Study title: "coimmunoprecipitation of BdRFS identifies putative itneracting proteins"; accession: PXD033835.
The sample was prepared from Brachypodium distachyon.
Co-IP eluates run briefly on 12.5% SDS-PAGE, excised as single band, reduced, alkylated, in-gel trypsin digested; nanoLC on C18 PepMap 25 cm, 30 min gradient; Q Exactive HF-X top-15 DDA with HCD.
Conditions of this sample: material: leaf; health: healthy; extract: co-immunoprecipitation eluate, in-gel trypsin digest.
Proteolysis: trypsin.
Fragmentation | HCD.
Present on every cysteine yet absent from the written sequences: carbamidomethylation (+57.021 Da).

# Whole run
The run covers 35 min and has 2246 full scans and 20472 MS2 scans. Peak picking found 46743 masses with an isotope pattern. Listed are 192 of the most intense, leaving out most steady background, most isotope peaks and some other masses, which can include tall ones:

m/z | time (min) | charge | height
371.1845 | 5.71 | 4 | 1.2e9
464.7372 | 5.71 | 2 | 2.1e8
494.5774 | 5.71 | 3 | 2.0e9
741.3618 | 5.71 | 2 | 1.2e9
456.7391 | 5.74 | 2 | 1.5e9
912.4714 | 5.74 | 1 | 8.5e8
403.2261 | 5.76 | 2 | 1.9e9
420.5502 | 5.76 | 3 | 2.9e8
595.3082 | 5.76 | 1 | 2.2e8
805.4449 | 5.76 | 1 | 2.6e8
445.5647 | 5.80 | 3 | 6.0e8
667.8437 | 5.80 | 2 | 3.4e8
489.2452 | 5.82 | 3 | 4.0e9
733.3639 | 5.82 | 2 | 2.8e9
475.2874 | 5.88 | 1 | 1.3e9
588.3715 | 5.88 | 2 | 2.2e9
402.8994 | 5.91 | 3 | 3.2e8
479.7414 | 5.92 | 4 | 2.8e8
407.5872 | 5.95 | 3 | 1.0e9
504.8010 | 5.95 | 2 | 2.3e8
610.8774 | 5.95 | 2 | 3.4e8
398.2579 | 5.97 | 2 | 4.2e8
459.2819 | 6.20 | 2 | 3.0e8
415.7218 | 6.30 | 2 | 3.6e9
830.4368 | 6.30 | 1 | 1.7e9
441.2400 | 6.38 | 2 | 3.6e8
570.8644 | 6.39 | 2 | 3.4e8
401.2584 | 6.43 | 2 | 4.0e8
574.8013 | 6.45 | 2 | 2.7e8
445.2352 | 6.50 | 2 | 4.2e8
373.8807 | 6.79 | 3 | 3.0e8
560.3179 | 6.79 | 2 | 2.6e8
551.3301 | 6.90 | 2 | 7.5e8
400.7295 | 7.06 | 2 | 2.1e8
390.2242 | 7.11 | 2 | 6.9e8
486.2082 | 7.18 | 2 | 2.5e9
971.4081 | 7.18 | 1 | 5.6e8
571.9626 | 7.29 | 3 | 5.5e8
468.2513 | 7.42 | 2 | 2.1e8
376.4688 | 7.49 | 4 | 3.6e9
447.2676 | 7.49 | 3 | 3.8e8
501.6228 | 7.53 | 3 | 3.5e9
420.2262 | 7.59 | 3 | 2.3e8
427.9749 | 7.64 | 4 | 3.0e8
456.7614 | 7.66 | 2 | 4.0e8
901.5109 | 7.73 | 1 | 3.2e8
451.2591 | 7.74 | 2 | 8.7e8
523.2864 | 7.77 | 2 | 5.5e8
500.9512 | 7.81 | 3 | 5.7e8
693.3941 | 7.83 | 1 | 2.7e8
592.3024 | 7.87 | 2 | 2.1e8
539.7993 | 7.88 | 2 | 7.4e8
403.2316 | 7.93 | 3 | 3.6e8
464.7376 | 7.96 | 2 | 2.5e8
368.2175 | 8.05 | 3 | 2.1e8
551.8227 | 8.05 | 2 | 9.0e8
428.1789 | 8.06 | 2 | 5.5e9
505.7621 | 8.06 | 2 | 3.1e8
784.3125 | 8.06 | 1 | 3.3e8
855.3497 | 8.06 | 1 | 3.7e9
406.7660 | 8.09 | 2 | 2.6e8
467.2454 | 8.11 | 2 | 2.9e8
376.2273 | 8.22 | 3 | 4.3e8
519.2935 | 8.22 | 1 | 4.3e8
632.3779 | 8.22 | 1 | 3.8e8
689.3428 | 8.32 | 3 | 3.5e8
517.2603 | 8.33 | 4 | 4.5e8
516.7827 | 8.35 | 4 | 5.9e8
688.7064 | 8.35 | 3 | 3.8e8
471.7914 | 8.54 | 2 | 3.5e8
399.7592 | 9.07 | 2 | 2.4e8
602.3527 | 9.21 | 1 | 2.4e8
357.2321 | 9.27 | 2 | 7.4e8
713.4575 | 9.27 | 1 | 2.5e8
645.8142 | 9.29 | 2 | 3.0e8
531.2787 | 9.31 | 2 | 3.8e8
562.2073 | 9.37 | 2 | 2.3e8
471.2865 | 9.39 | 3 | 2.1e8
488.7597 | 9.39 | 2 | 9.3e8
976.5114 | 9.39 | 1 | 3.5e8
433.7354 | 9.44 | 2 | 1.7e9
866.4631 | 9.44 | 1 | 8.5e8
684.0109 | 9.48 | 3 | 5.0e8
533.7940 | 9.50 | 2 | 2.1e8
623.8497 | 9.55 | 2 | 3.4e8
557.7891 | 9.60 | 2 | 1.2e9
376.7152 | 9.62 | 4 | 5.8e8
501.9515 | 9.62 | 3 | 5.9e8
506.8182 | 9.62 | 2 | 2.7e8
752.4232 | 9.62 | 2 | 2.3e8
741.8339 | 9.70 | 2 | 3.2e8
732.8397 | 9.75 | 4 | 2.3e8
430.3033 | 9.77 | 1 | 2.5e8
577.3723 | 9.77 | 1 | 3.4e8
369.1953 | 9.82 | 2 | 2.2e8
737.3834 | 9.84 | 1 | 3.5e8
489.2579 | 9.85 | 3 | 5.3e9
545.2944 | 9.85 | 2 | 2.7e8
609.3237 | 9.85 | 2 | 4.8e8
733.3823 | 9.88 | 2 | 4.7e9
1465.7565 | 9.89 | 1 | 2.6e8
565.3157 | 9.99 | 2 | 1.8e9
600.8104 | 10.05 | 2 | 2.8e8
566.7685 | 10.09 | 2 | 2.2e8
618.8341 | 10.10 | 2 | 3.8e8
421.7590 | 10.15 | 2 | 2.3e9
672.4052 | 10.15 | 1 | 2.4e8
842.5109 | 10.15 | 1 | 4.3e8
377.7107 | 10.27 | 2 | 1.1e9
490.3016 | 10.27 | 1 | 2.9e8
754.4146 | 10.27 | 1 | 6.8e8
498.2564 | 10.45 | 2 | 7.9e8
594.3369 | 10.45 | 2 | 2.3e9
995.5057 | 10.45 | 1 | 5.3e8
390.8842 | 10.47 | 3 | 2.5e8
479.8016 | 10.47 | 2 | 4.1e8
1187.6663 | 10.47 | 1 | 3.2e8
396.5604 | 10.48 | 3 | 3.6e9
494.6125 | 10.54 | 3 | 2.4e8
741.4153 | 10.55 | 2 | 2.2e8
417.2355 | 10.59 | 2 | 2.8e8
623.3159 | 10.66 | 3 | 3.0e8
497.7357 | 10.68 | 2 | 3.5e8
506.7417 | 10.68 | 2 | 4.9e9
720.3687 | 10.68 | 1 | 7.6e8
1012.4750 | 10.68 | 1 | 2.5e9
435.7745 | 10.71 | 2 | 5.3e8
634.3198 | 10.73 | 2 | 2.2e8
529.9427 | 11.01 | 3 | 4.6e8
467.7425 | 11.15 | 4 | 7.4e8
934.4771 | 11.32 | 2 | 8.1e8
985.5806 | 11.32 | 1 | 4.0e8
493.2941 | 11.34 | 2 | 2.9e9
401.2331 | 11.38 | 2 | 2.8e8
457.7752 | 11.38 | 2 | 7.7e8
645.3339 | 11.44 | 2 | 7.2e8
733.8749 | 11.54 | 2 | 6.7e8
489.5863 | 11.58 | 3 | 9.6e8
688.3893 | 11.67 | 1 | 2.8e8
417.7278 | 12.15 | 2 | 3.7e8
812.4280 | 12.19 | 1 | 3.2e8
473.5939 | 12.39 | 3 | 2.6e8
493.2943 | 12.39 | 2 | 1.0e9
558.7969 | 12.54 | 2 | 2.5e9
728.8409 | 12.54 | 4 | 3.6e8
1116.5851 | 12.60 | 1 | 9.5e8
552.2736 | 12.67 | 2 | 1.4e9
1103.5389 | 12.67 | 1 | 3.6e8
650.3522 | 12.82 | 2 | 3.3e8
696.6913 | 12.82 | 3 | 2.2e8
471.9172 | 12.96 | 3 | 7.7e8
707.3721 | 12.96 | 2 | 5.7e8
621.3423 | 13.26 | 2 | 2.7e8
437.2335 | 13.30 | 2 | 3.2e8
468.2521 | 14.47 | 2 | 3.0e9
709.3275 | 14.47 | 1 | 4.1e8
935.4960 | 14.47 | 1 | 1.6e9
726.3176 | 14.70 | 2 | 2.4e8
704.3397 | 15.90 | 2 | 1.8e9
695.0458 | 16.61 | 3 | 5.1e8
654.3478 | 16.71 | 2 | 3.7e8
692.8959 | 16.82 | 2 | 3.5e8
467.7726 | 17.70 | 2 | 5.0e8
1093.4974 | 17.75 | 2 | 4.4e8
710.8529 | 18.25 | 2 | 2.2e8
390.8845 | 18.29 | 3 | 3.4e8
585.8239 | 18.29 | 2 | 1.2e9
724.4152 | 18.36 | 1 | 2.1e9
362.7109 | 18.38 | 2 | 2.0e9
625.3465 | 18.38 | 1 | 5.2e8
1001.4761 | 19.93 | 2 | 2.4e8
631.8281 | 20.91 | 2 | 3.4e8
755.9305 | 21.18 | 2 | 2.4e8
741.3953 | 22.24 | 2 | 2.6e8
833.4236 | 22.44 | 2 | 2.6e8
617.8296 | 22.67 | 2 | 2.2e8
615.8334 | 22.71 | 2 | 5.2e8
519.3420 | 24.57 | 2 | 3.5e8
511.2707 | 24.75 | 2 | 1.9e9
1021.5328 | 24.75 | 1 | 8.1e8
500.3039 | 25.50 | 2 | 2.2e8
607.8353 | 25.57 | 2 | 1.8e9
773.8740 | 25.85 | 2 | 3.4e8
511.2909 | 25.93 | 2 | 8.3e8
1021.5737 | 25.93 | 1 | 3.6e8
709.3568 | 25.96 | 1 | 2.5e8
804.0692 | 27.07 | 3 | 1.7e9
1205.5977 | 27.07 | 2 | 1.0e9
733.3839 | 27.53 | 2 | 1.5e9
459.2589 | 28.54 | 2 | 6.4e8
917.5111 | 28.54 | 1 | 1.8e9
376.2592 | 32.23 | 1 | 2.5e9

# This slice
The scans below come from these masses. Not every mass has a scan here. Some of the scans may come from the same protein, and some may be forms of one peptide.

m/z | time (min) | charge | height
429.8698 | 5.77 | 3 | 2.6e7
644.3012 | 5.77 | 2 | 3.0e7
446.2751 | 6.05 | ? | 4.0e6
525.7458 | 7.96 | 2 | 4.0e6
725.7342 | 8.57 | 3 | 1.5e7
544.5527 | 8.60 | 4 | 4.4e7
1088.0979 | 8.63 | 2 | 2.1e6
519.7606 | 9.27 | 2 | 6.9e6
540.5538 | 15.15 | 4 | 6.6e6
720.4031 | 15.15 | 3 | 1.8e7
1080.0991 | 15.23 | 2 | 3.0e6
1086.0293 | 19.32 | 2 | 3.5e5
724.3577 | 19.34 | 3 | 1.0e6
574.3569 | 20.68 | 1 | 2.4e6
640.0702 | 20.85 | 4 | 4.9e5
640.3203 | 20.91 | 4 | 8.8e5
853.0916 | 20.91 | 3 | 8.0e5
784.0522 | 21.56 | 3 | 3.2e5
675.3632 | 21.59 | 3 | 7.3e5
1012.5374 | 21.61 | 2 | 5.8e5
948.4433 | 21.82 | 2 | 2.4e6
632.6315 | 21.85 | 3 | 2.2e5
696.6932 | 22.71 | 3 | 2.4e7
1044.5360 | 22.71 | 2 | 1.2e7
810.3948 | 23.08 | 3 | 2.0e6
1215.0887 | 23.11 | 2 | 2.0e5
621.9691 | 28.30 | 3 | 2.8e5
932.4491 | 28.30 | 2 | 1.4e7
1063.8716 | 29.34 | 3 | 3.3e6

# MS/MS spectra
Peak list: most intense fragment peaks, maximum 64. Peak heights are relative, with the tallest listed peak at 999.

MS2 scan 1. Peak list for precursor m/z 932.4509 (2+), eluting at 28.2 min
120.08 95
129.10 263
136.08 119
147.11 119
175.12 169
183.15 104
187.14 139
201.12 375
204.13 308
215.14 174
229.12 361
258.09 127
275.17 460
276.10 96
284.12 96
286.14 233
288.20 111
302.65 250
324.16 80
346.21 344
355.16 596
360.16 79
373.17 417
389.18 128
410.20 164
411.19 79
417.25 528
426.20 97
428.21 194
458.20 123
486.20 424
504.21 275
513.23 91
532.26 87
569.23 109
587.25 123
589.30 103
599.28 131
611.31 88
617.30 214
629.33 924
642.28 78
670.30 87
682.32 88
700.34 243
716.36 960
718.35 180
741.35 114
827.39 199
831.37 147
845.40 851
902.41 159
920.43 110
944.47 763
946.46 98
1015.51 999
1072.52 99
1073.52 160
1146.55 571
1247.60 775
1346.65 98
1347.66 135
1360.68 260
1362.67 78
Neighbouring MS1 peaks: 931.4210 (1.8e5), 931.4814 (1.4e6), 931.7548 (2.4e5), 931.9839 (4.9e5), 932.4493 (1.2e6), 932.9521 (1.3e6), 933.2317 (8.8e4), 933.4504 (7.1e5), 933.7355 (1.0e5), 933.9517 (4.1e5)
Peak annotations:
y1+ +K 147.11
y2+ +G 204.13
y3+ +A 275.17
y4+ +A 346.21
y5+ +A 417.25
y7+ +PD 629.33
y8+ +S 716.36
y9+ +E 845.40
y10+ +V 944.47
y11+ +A 1015.51
y12+ +M 1146.55
y13+ +T 1247.60
y14+ +L 1360.68
b2+ +DL 229.12
b3+ +G 286.14
b4+ +S 373.17
b5+ +M 504.21
b6+ +L 617.30
b9+ +TMA 920.43
y1-H2O+ 129.10
y7-H2O+ 611.31
y9-H2O+ 827.39
b4-H2O+ 355.16
b5-H2O+ 486.20
b6-H2O+ 599.28
b7-H2O+ 700.34
b8-H2O+ 831.37
b9-H2O+ 902.41
a2+ 201.12
a6+ 589.30
int LT-CO 187.14
int LT 215.14
int GSM-H2O 258.09
int GSM 276.10
int PDA 284.12
int LGSM 389.18
int PDAAA 426.20
Likeliest peptide: DLGSMLTMAVESPDAAAGK (confidence 99%)
From: NAD-dependent epimerase/dehydratase domain-containing protein (LOC100829026, I1H2M6)

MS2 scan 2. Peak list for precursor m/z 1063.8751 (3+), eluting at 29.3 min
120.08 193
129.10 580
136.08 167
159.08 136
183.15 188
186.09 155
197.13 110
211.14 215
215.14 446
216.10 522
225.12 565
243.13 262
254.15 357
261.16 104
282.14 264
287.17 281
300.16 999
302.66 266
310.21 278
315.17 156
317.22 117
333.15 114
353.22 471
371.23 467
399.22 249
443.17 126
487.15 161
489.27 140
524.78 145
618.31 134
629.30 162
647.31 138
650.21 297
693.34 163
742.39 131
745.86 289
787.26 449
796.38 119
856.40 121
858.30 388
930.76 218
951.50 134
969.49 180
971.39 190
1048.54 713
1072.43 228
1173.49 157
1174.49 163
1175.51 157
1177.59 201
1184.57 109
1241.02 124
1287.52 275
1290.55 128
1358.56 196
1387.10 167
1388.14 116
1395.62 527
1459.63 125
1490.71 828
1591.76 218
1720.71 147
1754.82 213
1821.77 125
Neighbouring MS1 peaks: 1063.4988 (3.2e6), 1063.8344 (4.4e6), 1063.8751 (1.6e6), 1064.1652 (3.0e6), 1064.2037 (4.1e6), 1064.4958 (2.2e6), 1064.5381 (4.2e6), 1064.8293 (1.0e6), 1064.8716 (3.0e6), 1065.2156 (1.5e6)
Peak annotations:
y3+ +AVK 317.22
y5+ +GD 489.27
y6+ +E 618.31
y9+ +PHV 951.50
y10+ +P 1048.54
y10++ 524.78
y11+ +E 1177.59
y14+ +PTD 1490.71
y14++ 745.86
y15+ +T 1591.76
y15++ 796.38
y16+ +Y 1754.82
b2+ +SA 159.08
b3+ +G 216.10
b4+ +V 315.17
b7+ +GQF 647.31
y1-H2O+ 129.10
b7-H2O+ 629.30
b8-H2O+ 742.39
a4+ 287.17
int TPT-H2O 282.14
int TPT 300.16
int GQF 333.15
int PTDE 443.17
imm. F 120.08
imm. Y 136.08
Likeliest peptide: SAGVGQFLFISSAGIYTPTDEPPHVEGDAVK (confidence 90%)
From: NAD-dependent epimerase/dehydratase domain-containing protein (LOC100829026, I1H2M6)

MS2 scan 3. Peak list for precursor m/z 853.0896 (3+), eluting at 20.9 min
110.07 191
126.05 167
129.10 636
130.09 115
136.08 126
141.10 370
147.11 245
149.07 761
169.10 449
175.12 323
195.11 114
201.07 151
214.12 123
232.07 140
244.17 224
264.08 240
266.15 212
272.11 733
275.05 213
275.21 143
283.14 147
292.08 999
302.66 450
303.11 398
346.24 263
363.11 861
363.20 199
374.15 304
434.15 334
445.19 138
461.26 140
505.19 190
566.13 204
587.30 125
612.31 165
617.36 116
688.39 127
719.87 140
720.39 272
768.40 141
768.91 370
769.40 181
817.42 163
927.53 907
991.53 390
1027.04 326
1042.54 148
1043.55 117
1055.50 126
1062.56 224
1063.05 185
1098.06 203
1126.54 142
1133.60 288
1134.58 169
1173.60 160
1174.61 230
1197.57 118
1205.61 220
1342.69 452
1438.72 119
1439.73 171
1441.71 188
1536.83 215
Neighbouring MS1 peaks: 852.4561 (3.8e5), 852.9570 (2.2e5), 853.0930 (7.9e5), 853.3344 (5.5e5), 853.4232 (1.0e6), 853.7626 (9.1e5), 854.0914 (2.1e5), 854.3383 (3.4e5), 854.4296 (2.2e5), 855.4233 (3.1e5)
Peak annotations:
y1+ +K 147.11
y2+ +K 275.21
y3+ +A 346.24
y6+ +GVD 617.36
y7+ +A 688.39
y10+ +PAA 927.53
y11+ +D 1042.54
y12+ +Y 1205.61
y13+ +H 1342.69
y20++ 991.53
y21++ +A 1027.04
y22++ +A 1062.56
y23++ +A 1098.06
y24++ +A 1133.60
b2+ +MC 292.08
b3+ +A 363.11
b4+ +A 434.15
b5+ +A 505.19
y1-H2O+ 129.10
y1-NH3+ 130.09
y15-H2O+ 1536.83
y15-H2O++ 768.91
y15-NH3++ 769.40
b13-H2O+ 1197.57
a2+ 264.08
int PA-CO 141.10
int PA 169.10
int AAA 214.12
int CA 232.07
int CAA 303.11
int CAAA 374.15
imm. H 110.07
imm. Y 136.08
Likeliest peptide: MCAAAAGAAVEIVHYDPAAAGVDAKK (confidence 99%)
From: NAD-dependent epimerase/dehydratase domain-containing protein (LOC100829026, I1H2M6)

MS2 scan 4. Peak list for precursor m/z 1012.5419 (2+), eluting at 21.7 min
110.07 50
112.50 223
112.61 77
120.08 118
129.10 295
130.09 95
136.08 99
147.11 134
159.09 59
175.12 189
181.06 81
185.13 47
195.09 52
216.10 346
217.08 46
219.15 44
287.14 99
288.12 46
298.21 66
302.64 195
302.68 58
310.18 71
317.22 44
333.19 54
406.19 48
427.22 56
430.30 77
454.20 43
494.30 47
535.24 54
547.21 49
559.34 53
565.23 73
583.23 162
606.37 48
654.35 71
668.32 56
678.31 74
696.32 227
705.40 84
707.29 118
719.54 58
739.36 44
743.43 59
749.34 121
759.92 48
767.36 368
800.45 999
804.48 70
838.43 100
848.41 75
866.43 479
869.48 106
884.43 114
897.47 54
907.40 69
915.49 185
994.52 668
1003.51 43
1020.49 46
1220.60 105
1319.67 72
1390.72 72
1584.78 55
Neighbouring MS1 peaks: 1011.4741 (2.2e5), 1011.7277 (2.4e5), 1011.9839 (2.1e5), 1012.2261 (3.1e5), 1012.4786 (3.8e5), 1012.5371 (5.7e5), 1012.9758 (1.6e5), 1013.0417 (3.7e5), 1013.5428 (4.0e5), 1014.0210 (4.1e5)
Peak annotations:
y1+ +K 147.11
y4+ +GSD 406.19
y5+ +E 535.24
y7+ +GD 707.29
y9+ +TV 907.40
y10+ +L 1020.49
y12+ +TV 1220.60
y13+ +V 1319.67
y14+ +A 1390.72
y16+ +GH 1584.78
b2+ +AL 185.13
b3+ +L 298.21
b8+ 705.40
b9+ +V 804.48
b12++ +TVL 559.34
y1-H2O+ 129.10
y1-NH3+ 130.09
imm. H 110.07
Likeliest peptide: ALLAAGHAVTVLTVGDEGSDK (confidence 99%)
From: NAD-dependent epimerase/dehydratase domain-containing protein (LOC100829026, I1H2M6)

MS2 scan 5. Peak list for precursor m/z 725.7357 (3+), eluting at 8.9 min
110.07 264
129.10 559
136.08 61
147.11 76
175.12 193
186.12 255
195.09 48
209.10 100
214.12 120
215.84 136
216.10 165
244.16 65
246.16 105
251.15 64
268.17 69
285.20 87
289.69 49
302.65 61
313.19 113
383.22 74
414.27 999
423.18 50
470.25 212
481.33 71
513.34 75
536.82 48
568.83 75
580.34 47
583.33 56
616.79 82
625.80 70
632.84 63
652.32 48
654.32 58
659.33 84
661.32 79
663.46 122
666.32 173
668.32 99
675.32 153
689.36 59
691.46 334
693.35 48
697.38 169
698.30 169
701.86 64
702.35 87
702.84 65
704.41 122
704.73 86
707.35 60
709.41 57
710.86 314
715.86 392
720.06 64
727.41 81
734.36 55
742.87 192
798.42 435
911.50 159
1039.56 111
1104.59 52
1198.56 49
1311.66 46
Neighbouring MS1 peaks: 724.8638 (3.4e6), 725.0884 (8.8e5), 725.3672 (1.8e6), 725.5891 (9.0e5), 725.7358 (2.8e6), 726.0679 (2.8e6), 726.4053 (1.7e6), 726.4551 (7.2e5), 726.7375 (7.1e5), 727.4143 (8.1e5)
Peak annotations:
y1+ +R 175.12
y2+ +A 246.16
y3+ +H 383.22
y4+ +S 470.25
y5+ +I 583.33
y6+ +N 697.38
y7+ +T 798.42
y8+ +L 911.50
y9+ +Q 1039.56
y14++ 742.87
b2+ +KR 285.20
b4+ +PV 481.33
b5++ +P 289.69
b6+ +I 691.46
b12++ 632.84
y14-NH3++ 734.36
b8-H2O++ 414.27
a6+ 663.46
precursor-NH3+++ 720.06
int HA 209.10
int TN 216.10
imm. H 110.07
Likeliest peptide: KRPVPIPGSGM(ox)QLTNISHAR (confidence 99%)
From: NAD-dependent epimerase/dehydratase domain-containing protein (LOC100829026, I1H2M6)

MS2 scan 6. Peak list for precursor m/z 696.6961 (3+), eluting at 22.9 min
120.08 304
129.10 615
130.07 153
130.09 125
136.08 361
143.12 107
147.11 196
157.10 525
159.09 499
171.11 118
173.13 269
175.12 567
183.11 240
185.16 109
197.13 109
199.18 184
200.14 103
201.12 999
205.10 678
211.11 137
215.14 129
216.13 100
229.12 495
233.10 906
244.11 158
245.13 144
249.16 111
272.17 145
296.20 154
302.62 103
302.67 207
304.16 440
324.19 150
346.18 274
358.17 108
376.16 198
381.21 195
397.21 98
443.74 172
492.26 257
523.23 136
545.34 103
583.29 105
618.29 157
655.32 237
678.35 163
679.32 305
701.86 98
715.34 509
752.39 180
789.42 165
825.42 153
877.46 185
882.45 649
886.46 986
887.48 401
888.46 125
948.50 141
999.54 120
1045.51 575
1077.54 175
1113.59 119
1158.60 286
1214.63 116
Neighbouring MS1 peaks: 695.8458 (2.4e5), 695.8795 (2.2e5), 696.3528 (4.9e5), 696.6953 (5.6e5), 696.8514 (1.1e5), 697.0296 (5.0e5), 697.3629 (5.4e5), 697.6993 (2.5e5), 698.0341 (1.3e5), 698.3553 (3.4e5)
Peak annotations:
y1+ +R 175.12
y2+ +E 304.16
y4+ +LK 545.34
y6+ +ED 789.42
y7+ +P 886.46
y7++ 443.74
y8+ +L 999.54
y9+ +N 1113.59
y10+ +T 1214.63
y12++ +ST 701.86
y13++ +T 752.39
b2+ +EV 229.12
b2-H2O+ 211.11
b3-H2O+ 324.19
b4-H2O+ 381.21
a2+ 201.12
imm. W 159.09
Likeliest peptide: EVLGWTSTTNLPEDLKER (confidence 99%)
From: NAD-dependent epimerase/dehydratase domain-containing protein (LOC100829026, I1H2M6)
Probably co-isolated: TMLYGGIYGYPR (2+), giving b2+ 233.10, y2+ 272.17, b3+ 346.18, y4+ 492.26, y5+ 655.32, y7+ 825.42, y8+ 882.45, y9+ 1045.51, y10+ 1158.60

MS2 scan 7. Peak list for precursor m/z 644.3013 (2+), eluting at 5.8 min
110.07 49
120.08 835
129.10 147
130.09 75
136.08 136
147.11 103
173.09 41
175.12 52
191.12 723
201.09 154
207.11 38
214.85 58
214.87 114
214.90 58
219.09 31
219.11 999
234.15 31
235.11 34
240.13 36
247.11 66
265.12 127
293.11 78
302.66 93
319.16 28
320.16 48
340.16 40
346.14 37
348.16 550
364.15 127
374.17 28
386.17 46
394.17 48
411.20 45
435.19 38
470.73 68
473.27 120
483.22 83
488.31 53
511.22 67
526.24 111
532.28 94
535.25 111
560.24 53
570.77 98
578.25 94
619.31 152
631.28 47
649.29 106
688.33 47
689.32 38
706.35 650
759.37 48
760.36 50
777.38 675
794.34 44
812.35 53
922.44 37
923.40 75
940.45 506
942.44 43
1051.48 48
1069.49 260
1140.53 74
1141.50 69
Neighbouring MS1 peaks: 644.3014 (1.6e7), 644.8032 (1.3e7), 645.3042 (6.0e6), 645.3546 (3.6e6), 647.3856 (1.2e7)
Peak annotations:
y1+ +K 147.11
y3+ +GD 319.16
y5+ +GR 532.28
y6+ +S 619.31
y7+ +S 706.35
y8+ +A 777.38
y9+ +Y 940.45
y9++ 470.73
y10+ +E 1069.49
y10++ 535.25
y11+ +A 1140.53
y11++ 570.77
b2+ +FA 219.11
b3+ +E 348.16
b4+ +Y 511.22
b11+ 1141.50
y1-H2O+ 129.10
y1-NH3+ 130.09
y7-H2O+ 688.33
y7-NH3+ 689.32
y8-H2O+ 759.37
y8-NH3+ 760.36
y9-H2O+ 922.44
y10-H2O+ 1051.48
y10-H2O++ 526.24
a2+ 191.12
a3+ 320.16
a4+ 483.22
int AE-CO 173.09
int AE 201.09
int YA-CO 207.11
int YA 235.11
int EY-CO 265.12
int EY 293.11
int AEY-H2O 346.14
int AEY 364.15
int AEYA 435.19
imm. F 120.08
imm. Y 136.08
Likeliest peptide: FAEYASSGRGDK (confidence 99%)
From: NAD-dependent epimerase/dehydratase domain-containing protein (LOC100829026, I1H2M6)

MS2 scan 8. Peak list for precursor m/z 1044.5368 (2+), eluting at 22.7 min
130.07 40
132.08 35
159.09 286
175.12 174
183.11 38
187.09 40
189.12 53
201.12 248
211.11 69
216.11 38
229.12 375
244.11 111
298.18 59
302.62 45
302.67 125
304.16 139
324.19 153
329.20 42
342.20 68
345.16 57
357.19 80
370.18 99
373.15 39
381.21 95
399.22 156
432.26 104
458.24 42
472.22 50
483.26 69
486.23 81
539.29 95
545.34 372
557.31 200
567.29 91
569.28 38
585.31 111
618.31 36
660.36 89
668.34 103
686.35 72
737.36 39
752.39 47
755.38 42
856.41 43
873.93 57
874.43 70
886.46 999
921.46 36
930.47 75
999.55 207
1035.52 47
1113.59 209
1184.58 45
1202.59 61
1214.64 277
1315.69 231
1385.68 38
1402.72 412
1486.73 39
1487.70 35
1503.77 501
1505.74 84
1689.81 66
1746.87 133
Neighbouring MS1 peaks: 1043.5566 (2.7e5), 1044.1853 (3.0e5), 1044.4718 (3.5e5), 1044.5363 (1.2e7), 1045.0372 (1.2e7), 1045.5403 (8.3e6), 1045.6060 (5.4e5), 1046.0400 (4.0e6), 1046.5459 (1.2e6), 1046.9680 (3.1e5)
Same neutral mass as scan 6, in a different charge state and at about the same time. Recurring here: scan 6's y1+, y2+, y4+, y7+, y8+, y9+, y10+ and y13++.
Peak annotations:
y1+ +R 175.12
y2+ +E 304.16
y3+ +K 432.26
y4+ +L 545.34
y5+ +D 660.36
y7+ +PE 886.46
y8+ +L 999.55
y9+ +N 1113.59
y9++ 557.31
y10+ +T 1214.64
y11+ +T 1315.69
y12+ +S 1402.72
y13+ +T 1503.77
y13++ 752.39
y15+ +GW 1746.87
y15++ 873.93
y16++ +L 930.47
b2+ +EV 229.12
b3+ +L 342.20
b4+ +G 399.22
b5+ +W 585.31
b6+ +T 686.35
b8+ +ST 874.43
b11+ +TNL 1202.59
y12-NH3+ 1385.68
y13-NH3+ 1486.73
y16-H2O++ 921.46
b2-H2O+ 211.11
b3-H2O+ 324.19
b4-H2O+ 381.21
b5-H2O+ 567.29
b6-H2O+ 668.34
b7-H2O+ 755.38
b8-H2O+ 856.41
b11-H2O+ 1184.58
a2+ 201.12
precursor-H2O++ 1035.52
int GW-CO 216.11
int GW 244.11
int GWT 345.16
int LGW 357.19
int LGWT 458.24
imm. W 159.09
Likeliest peptide: EVLGWTSTTNLPEDLKER (confidence 99%)
From: NAD-dependent epimerase/dehydratase domain-containing protein (LOC100829026, I1H2M6)

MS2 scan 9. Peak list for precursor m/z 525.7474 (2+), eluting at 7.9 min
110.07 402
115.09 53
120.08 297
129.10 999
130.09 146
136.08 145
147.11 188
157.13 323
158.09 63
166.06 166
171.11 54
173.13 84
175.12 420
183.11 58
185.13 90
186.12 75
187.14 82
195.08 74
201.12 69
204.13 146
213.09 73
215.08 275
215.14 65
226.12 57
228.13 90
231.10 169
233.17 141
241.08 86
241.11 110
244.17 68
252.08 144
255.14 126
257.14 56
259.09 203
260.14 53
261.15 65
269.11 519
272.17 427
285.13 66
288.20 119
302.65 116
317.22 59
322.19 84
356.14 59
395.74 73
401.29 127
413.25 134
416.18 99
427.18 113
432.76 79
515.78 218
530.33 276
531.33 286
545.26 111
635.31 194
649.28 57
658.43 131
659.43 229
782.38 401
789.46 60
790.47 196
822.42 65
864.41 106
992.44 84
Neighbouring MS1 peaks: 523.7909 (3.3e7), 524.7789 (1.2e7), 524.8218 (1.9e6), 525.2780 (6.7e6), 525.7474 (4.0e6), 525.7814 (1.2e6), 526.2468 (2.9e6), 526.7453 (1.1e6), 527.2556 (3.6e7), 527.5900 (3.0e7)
Peak annotations:
y1+ +R 175.12
y2+ +P 272.17
y5+ +YAE 635.31
y6+ +F 782.38
b2+ +MH 269.11
b3+ +F 416.18
y1-NH3+ 158.09
y2-NH3+ 255.14
a2+ 241.11
imm. H 110.07
imm. F 120.08
imm. Y 136.08
Likeliest peptide: MHFYAEPR (confidence 95%)
From: NAD-dependent epimerase/dehydratase domain-containing protein (LOC100829026, I1H2M6)

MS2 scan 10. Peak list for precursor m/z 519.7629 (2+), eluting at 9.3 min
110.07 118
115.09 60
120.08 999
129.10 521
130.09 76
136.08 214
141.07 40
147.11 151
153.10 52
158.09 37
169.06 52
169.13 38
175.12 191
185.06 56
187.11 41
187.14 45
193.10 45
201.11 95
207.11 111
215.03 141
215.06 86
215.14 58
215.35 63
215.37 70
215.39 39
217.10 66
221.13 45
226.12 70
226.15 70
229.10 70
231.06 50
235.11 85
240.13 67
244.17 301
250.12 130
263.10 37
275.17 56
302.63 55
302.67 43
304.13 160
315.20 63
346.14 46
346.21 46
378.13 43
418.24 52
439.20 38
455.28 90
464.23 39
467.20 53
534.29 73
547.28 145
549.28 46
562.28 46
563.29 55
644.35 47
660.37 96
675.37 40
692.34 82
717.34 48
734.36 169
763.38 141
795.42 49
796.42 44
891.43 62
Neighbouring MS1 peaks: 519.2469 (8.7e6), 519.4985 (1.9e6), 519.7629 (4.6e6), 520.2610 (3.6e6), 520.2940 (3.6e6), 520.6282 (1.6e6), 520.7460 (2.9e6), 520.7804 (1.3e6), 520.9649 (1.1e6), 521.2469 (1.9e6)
Peak annotations:
y1+ +K 147.11
y3+ +GA 275.17
y4+ +A 346.21
y6+ +TS(fo) 562.28
y7+ +L 675.37
y9+ +SE 891.43
b2+ +FS 235.11
y1-H2O+ 129.10
y1-NH3+ 130.09
b2-H2O+ 217.10
b3-H2O+ 346.14
a2+ 207.11
imm. F 120.08
Likeliest peptide: FSELTS(fo)AGAK (confidence 45%) / FSELT(fo)SAGAK (confidence 25%)
From: NAD-dependent epimerase/dehydratase domain-containing protein (LOC100829026, I1H2M6), if the peptide is right

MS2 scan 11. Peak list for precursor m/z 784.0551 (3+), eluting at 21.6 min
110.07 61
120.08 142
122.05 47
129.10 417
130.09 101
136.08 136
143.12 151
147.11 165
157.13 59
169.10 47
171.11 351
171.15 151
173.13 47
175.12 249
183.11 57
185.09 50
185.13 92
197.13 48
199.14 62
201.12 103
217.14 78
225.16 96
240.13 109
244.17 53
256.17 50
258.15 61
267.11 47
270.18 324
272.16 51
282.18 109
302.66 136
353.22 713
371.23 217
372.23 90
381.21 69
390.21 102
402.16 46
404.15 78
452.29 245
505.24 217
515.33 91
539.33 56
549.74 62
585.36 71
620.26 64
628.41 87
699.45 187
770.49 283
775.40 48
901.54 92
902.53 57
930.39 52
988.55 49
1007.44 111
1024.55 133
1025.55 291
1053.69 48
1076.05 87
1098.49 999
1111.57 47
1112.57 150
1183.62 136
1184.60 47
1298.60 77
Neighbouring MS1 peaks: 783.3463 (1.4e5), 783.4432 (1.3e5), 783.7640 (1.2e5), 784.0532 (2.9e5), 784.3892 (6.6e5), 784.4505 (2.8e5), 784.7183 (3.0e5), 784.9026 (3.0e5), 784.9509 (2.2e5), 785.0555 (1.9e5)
Peak annotations:
y1+ +R 175.12
y4+ +NLI 515.33
y5+ +I 628.41
y6+ +A 699.45
y7+ +A 770.49
y8+ +M 901.54
y9+ +S 988.55
b9+ 1007.44
imm. Y 136.08
Likeliest peptide: VKEDYDGAEPSGNSMAAINLIR (confidence 90%)
From: Spermatogenesis-associated protein 20-like TRX domain-containing protein (LOC100834789, A0A0Q3N430)

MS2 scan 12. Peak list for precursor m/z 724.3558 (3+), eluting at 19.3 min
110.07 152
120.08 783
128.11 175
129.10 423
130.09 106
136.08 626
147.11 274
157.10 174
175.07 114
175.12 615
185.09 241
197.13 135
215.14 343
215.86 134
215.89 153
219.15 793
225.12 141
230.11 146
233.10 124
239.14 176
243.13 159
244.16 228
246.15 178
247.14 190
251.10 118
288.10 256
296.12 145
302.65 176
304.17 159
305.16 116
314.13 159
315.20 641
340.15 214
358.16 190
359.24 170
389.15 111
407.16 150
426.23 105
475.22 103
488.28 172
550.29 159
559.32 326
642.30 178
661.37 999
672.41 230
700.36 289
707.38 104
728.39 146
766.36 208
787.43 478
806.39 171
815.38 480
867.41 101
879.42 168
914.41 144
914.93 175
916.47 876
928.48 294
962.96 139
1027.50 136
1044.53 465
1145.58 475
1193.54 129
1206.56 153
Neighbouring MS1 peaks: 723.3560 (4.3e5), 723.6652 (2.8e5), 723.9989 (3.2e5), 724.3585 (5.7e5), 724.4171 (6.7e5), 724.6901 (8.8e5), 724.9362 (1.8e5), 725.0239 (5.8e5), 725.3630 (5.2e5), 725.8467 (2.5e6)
Peak annotations:
y1+ +K 147.11
y3+ +PA 315.20
y7+ 728.39
y15++ 806.39
y18++ +PSE 962.96
y18+++ 642.30
b2+ +FV 247.14
y1-H2O+ 129.10
y1-NH3+ 130.09
y4-H2O+ 426.23
a2+ 219.15
int PSE-H2O 296.12
int PSE 314.13
imm. H 110.07
imm. F 120.08
Likeliest peptide: FVPSEFGNDVDHVNAVEPAK (confidence 90%)
From: NmrA-like domain-containing protein (LOC100844909, I1IHR7)

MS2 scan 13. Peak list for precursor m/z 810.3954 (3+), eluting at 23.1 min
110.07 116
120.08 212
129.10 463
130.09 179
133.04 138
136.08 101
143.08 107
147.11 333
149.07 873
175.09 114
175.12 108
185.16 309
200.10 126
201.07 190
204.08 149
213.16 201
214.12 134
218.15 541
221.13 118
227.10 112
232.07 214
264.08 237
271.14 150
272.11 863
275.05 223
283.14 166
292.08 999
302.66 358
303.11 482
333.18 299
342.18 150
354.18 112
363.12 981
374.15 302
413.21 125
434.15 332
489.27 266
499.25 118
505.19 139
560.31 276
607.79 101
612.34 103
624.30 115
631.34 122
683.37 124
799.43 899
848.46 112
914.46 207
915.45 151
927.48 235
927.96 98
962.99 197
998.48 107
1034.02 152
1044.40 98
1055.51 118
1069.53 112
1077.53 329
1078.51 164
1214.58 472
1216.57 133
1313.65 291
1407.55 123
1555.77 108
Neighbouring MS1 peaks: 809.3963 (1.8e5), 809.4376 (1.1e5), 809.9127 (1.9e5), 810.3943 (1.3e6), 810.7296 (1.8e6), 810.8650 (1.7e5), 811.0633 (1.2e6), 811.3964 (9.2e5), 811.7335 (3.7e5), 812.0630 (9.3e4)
Relative to scan 3, this peptide measures about 128.08 Da lighter. The peaks in common include scan 3's b2+, b3+, b4+, b5+ and y1+. Shifted by that mass: that scan's y6+ to 489.27 (y5+ here), y7+ to 560.31 (y6+ here), y10+ to 799.43 (y9+ here), y11+ to 914.46 (y10+ here), y12+ to 1077.53 (y11+ here).
Peak annotations:
y1+ +K 147.11
y2+ +A 218.15
y3+ +D 333.18
y5+ +GV 489.27
y6+ +A 560.31
y7+ +A 631.34
y9+ +PA 799.43
y10+ +D 914.46
y11+ +Y 1077.53
y12+ +H 1214.58
y12++ 607.79
y13+ +V 1313.65
y15+ +EI 1555.77
y19++ 927.48
y20++ +A 962.99
y22++ +AA 1034.02
y23++ +A 1069.53
b2+ +MC 292.08
b3+ +A 363.12
b4+ +A 434.15
b5+ +A 505.19
y1-H2O+ 129.10
y1-NH3+ 130.09
a2+ 264.08
int AA 143.08
int IV-CO 185.16
int AAG 200.10
int CA-CO 204.08
int IV 213.16
int AAA 214.12
int CA 232.07
int AAAG 271.14
int CAA 303.11
int CAAA 374.15
imm. H 110.07
imm. C(cam) 133.04
imm. Y 136.08
Likeliest peptide: MCAAAAGAAVEIVHYDPAAAGVDAK (confidence 99%)
From: NAD-dependent epimerase/dehydratase domain-containing protein (LOC100829026, I1H2M6)

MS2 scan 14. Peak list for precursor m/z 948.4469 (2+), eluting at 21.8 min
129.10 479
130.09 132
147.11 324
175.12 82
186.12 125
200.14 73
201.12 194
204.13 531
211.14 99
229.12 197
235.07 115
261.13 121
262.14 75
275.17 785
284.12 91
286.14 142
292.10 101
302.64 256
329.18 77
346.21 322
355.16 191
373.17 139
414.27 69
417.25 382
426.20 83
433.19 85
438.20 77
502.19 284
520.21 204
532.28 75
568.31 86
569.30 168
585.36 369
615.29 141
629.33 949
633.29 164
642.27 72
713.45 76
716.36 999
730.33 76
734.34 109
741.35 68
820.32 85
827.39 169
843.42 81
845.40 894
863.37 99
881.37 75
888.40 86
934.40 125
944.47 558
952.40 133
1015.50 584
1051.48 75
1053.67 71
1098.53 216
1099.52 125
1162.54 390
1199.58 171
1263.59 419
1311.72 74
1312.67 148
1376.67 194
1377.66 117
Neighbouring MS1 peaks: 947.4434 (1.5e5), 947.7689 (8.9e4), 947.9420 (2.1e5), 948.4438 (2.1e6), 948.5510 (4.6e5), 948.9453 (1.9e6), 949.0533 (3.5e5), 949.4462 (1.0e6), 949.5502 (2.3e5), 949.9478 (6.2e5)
Relative to scan 1, this peptide measures about 31.99 Da heavier. Shared peaks include scan 1's y3+, y4+, y5+, y7+, y8+, y9+, y10+ and y11+.
Peak annotations:
y1+ +K 147.11
y2+ +G 204.13
y3+ +A 275.17
y4+ +A 346.21
y5+ +A 417.25
y6+ +D 532.28
y7+ +P 629.33
y8+ +S 716.36
y9+ +E 845.40
y10+ +V 944.47
y11+ +A 1015.50
y12+ +M(ox) 1162.54
y13+ +T 1263.59
y14+ +L 1376.67
b2+ +DL 229.12
b3+ +G 286.14
b4+ +S 373.17
b5+ +M(ox) 520.21
b6+ +L 633.29
b7+ +T 734.34
b8+ +M(ox) 881.37
b10+ +AV 1051.48
y1-H2O+ 129.10
y1-NH3+ 130.09
y2-H2O+ 186.12
y4-NH3+ 329.18
y9-H2O+ 827.39
y12-CH4SO+ 1098.53
y14-CH4SO+ 1312.67
b4-H2O+ 355.16
b5-H2O+ 502.19
b8-H2O+ 863.37
b9-H2O+ 934.40
a2+ 201.12
int SM(ox) 235.07
int M(ox)L 261.13
int PDA 284.12
int GSM(ox) 292.10
int PDAAA 426.20
Likeliest peptide: DLGSM(ox)LTM(ox)AVESPDAAAGK (confidence 99%)
From: NAD-dependent epimerase/dehydratase domain-containing protein (LOC100829026, I1H2M6)
Probably co-isolated: AKESAQDILNLKPLIDK (2+), giving b2+ 200.14, y2+ 262.14, y5+ 585.36, y6+ 713.45, b7+ 730.33, b8+ 843.42, y9+ 1053.67, b12+ 1311.72

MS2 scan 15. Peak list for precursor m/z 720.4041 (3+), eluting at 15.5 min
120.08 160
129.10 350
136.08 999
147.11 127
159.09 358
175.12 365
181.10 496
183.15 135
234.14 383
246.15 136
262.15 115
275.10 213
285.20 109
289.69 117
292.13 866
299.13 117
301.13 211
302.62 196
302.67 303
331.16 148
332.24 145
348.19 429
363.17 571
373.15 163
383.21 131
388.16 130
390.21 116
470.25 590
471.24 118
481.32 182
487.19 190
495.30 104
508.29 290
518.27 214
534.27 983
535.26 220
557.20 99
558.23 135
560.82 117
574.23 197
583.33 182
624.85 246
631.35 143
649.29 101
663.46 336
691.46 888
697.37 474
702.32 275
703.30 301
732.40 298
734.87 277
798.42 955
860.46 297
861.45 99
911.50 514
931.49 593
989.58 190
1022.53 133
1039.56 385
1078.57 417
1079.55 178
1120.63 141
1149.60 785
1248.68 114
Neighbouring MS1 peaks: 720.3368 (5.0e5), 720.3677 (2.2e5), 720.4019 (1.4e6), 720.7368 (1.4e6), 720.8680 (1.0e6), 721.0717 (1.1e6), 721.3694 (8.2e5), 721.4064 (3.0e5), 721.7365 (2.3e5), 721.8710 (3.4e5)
Compared with scan 5, this peptide measures about 15.99 Da lighter. The peaks in common include that scan's y2+, y3+, y4+, y5+, y6+, y7+, y8+ and y9+. Moved by the same mass, divided by the ion's charge: that scan's b12++ to 624.85, y14++ to 734.87.
Peak annotations:
y1+ +R 175.12
y2+ +A 246.15
y3+ +H 383.21
y4+ +S 470.25
y5+ +I 583.33
y6+ +N 697.37
y7+ +T 798.42
y8+ +L 911.50
y9+ +Q 1039.56
y14++ 734.87
b2+ +KR 285.20
b4+ +PV 481.32
b5++ +P 289.69
b6+ +I 691.46
b10+ 989.58
b10++ 495.30
b11+ +M 1120.63
b11++ 560.82
b12+ +Q 1248.68
b12++ 624.85
y9-NH3+ 1022.53
a6+ 663.46
int PGSG 299.13
int PGSGMQ 558.23
Likeliest peptide: KRPVPIPGSGMQLTNISHAR (confidence 99%)
From: NAD-dependent epimerase/dehydratase domain-containing protein (LOC100829026, I1H2M6)
Probably co-isolated: YQAFAQTLQQSR (2+), giving y2+ 262.15, b2+ 292.13, b3+ 363.17, y3+ 390.21, y4+ 518.27, y5+ 631.35, y6+ 732.40, y7+ 860.46, y8+ 931.49, y9+ 1078.57, y10+ 1149.60

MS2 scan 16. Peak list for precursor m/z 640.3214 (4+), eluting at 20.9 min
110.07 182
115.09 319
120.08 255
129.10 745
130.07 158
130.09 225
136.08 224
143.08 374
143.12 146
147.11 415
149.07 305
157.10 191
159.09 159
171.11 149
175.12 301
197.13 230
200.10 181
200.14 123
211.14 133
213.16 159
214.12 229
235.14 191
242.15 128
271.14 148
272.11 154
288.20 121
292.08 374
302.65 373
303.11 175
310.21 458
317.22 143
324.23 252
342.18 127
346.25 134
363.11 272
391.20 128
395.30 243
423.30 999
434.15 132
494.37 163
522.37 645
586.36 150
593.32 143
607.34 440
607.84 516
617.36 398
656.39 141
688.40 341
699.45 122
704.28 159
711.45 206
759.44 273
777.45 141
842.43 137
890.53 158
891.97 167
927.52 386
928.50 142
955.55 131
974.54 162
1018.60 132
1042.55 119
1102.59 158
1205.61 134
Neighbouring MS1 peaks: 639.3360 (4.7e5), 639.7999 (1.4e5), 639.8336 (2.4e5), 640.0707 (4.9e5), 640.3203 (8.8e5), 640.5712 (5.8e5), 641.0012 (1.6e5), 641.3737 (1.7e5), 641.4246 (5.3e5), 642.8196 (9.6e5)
Peak annotations:
y1+ +K 147.11
y3+ +AK 346.25
y6+ +GVD 617.36
y7+ +A 688.40
y8+ +A 759.44
y10+ +PA 927.52
y11+ +D 1042.55
y12+ +Y 1205.61
y16++ 842.43
y17++ +V 891.97
b2+ +MC 292.08
b3+ +A 363.11
b4+ +A 434.15
b8+ 704.28
y1-H2O+ 129.10
y1-NH3+ 130.09
int AAG 200.10
int AAA 214.12
int AAV 242.15
int AAAG 271.14
int CAA 303.11
imm. H 110.07
imm. Y 136.08
Likeliest peptide: MCAAAAGAAVEIVHYDPAAAGVDAKK as its M+1 isotope (confidence 99%)
From: NAD-dependent epimerase/dehydratase domain-containing protein (LOC100829026, I1H2M6)

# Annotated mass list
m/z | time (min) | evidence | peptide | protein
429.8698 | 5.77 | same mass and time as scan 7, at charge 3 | FAEYASSGRGDK | NAD-dependent epimerase/dehydratase domain-containing protein (I1H2M6)
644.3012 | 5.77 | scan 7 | FAEYASSGRGDK | NAD-dependent epimerase/dehydratase domain-containing protein (I1H2M6)
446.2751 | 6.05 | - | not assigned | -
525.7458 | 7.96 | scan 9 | MHFYAEPR | NAD-dependent epimerase/dehydratase domain-containing protein (I1H2M6)
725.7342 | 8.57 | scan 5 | KRPVPIPGSGM(ox)QLTNISHAR | NAD-dependent epimerase/dehydratase domain-containing protein (I1H2M6)
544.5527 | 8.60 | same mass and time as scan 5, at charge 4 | KRPVPIPGSGM(ox)QLTNISHAR | NAD-dependent epimerase/dehydratase domain-containing protein (I1H2M6)
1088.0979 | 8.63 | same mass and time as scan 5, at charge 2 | KRPVPIPGSGM(ox)QLTNISHAR | NAD-dependent epimerase/dehydratase domain-containing protein (I1H2M6)
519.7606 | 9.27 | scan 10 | FSELTS(fo)AGAK (only a guess) | NAD-dependent epimerase/dehydratase domain-containing protein (I1H2M6), if the peptide is right
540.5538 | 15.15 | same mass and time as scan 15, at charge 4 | KRPVPIPGSGMQLTNISHAR | NAD-dependent epimerase/dehydratase domain-containing protein (I1H2M6)
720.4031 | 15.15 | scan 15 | KRPVPIPGSGMQLTNISHAR | NAD-dependent epimerase/dehydratase domain-containing protein (I1H2M6)
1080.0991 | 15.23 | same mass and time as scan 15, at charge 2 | KRPVPIPGSGMQLTNISHAR | NAD-dependent epimerase/dehydratase domain-containing protein (I1H2M6)
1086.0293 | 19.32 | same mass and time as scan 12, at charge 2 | FVPSEFGNDVDHVNAVEPAK | NmrA-like domain-containing protein (I1IHR7)
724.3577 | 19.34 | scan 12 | FVPSEFGNDVDHVNAVEPAK | NmrA-like domain-containing protein (I1IHR7)
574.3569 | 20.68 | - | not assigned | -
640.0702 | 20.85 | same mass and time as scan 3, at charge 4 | MCAAAAGAAVEIVHYDPAAAGVDAKK | NAD-dependent epimerase/dehydratase domain-containing protein (I1H2M6)
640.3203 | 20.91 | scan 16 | MCAAAAGAAVEIVHYDPAAAGVDAKK as its M+1 isotope | NAD-dependent epimerase/dehydratase domain-containing protein (I1H2M6)
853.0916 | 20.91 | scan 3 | MCAAAAGAAVEIVHYDPAAAGVDAKK | NAD-dependent epimerase/dehydratase domain-containing protein (I1H2M6)
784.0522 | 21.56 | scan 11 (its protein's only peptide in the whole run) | VKEDYDGAEPSGNSMAAINLIR | Spermatogenesis-associated protein 20-like TRX domain-containing protein (A0A0Q3N430) (rests on one peptide)
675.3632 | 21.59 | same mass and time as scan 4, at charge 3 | ALLAAGHAVTVLTVGDEGSDK | NAD-dependent epimerase/dehydratase domain-containing protein (I1H2M6)
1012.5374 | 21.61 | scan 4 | ALLAAGHAVTVLTVGDEGSDK | NAD-dependent epimerase/dehydratase domain-containing protein (I1H2M6)
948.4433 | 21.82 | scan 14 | DLGSM(ox)LTM(ox)AVESPDAAAGK | NAD-dependent epimerase/dehydratase domain-containing protein (I1H2M6)
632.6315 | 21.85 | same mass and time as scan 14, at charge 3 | DLGSM(ox)LTM(ox)AVESPDAAAGK | NAD-dependent epimerase/dehydratase domain-containing protein (I1H2M6)
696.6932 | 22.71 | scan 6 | EVLGWTSTTNLPEDLKER | NAD-dependent epimerase/dehydratase domain-containing protein (I1H2M6)
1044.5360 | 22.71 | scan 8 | EVLGWTSTTNLPEDLKER | NAD-dependent epimerase/dehydratase domain-containing protein (I1H2M6)
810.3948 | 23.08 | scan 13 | MCAAAAGAAVEIVHYDPAAAGVDAK | NAD-dependent epimerase/dehydratase domain-containing protein (I1H2M6)
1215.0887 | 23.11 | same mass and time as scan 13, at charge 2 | MCAAAAGAAVEIVHYDPAAAGVDAK | NAD-dependent epimerase/dehydratase domain-containing protein (I1H2M6)
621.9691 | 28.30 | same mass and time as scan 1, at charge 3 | DLGSMLTMAVESPDAAAGK | NAD-dependent epimerase/dehydratase domain-containing protein (I1H2M6)
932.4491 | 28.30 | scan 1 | DLGSMLTMAVESPDAAAGK | NAD-dependent epimerase/dehydratase domain-containing protein (I1H2M6)
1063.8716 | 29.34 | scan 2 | SAGVGQFLFISSAGIYTPTDEPPHVEGDAVK | NAD-dependent epimerase/dehydratase domain-containing protein (I1H2M6)

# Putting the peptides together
- Scans 1, 2, 3, 4, 5, 6, 7, 8, 9, 13, 14, 15 and 16: 9 peptides of NAD-dependent epimerase/dehydratase domain-containing protein (LOC100829026, I1H2M6). These scans cover residues 87-107, 166-196, 243-281, 299-324, 331-338 and 342-371 of its 394 residues. Scan 10 may belong here too.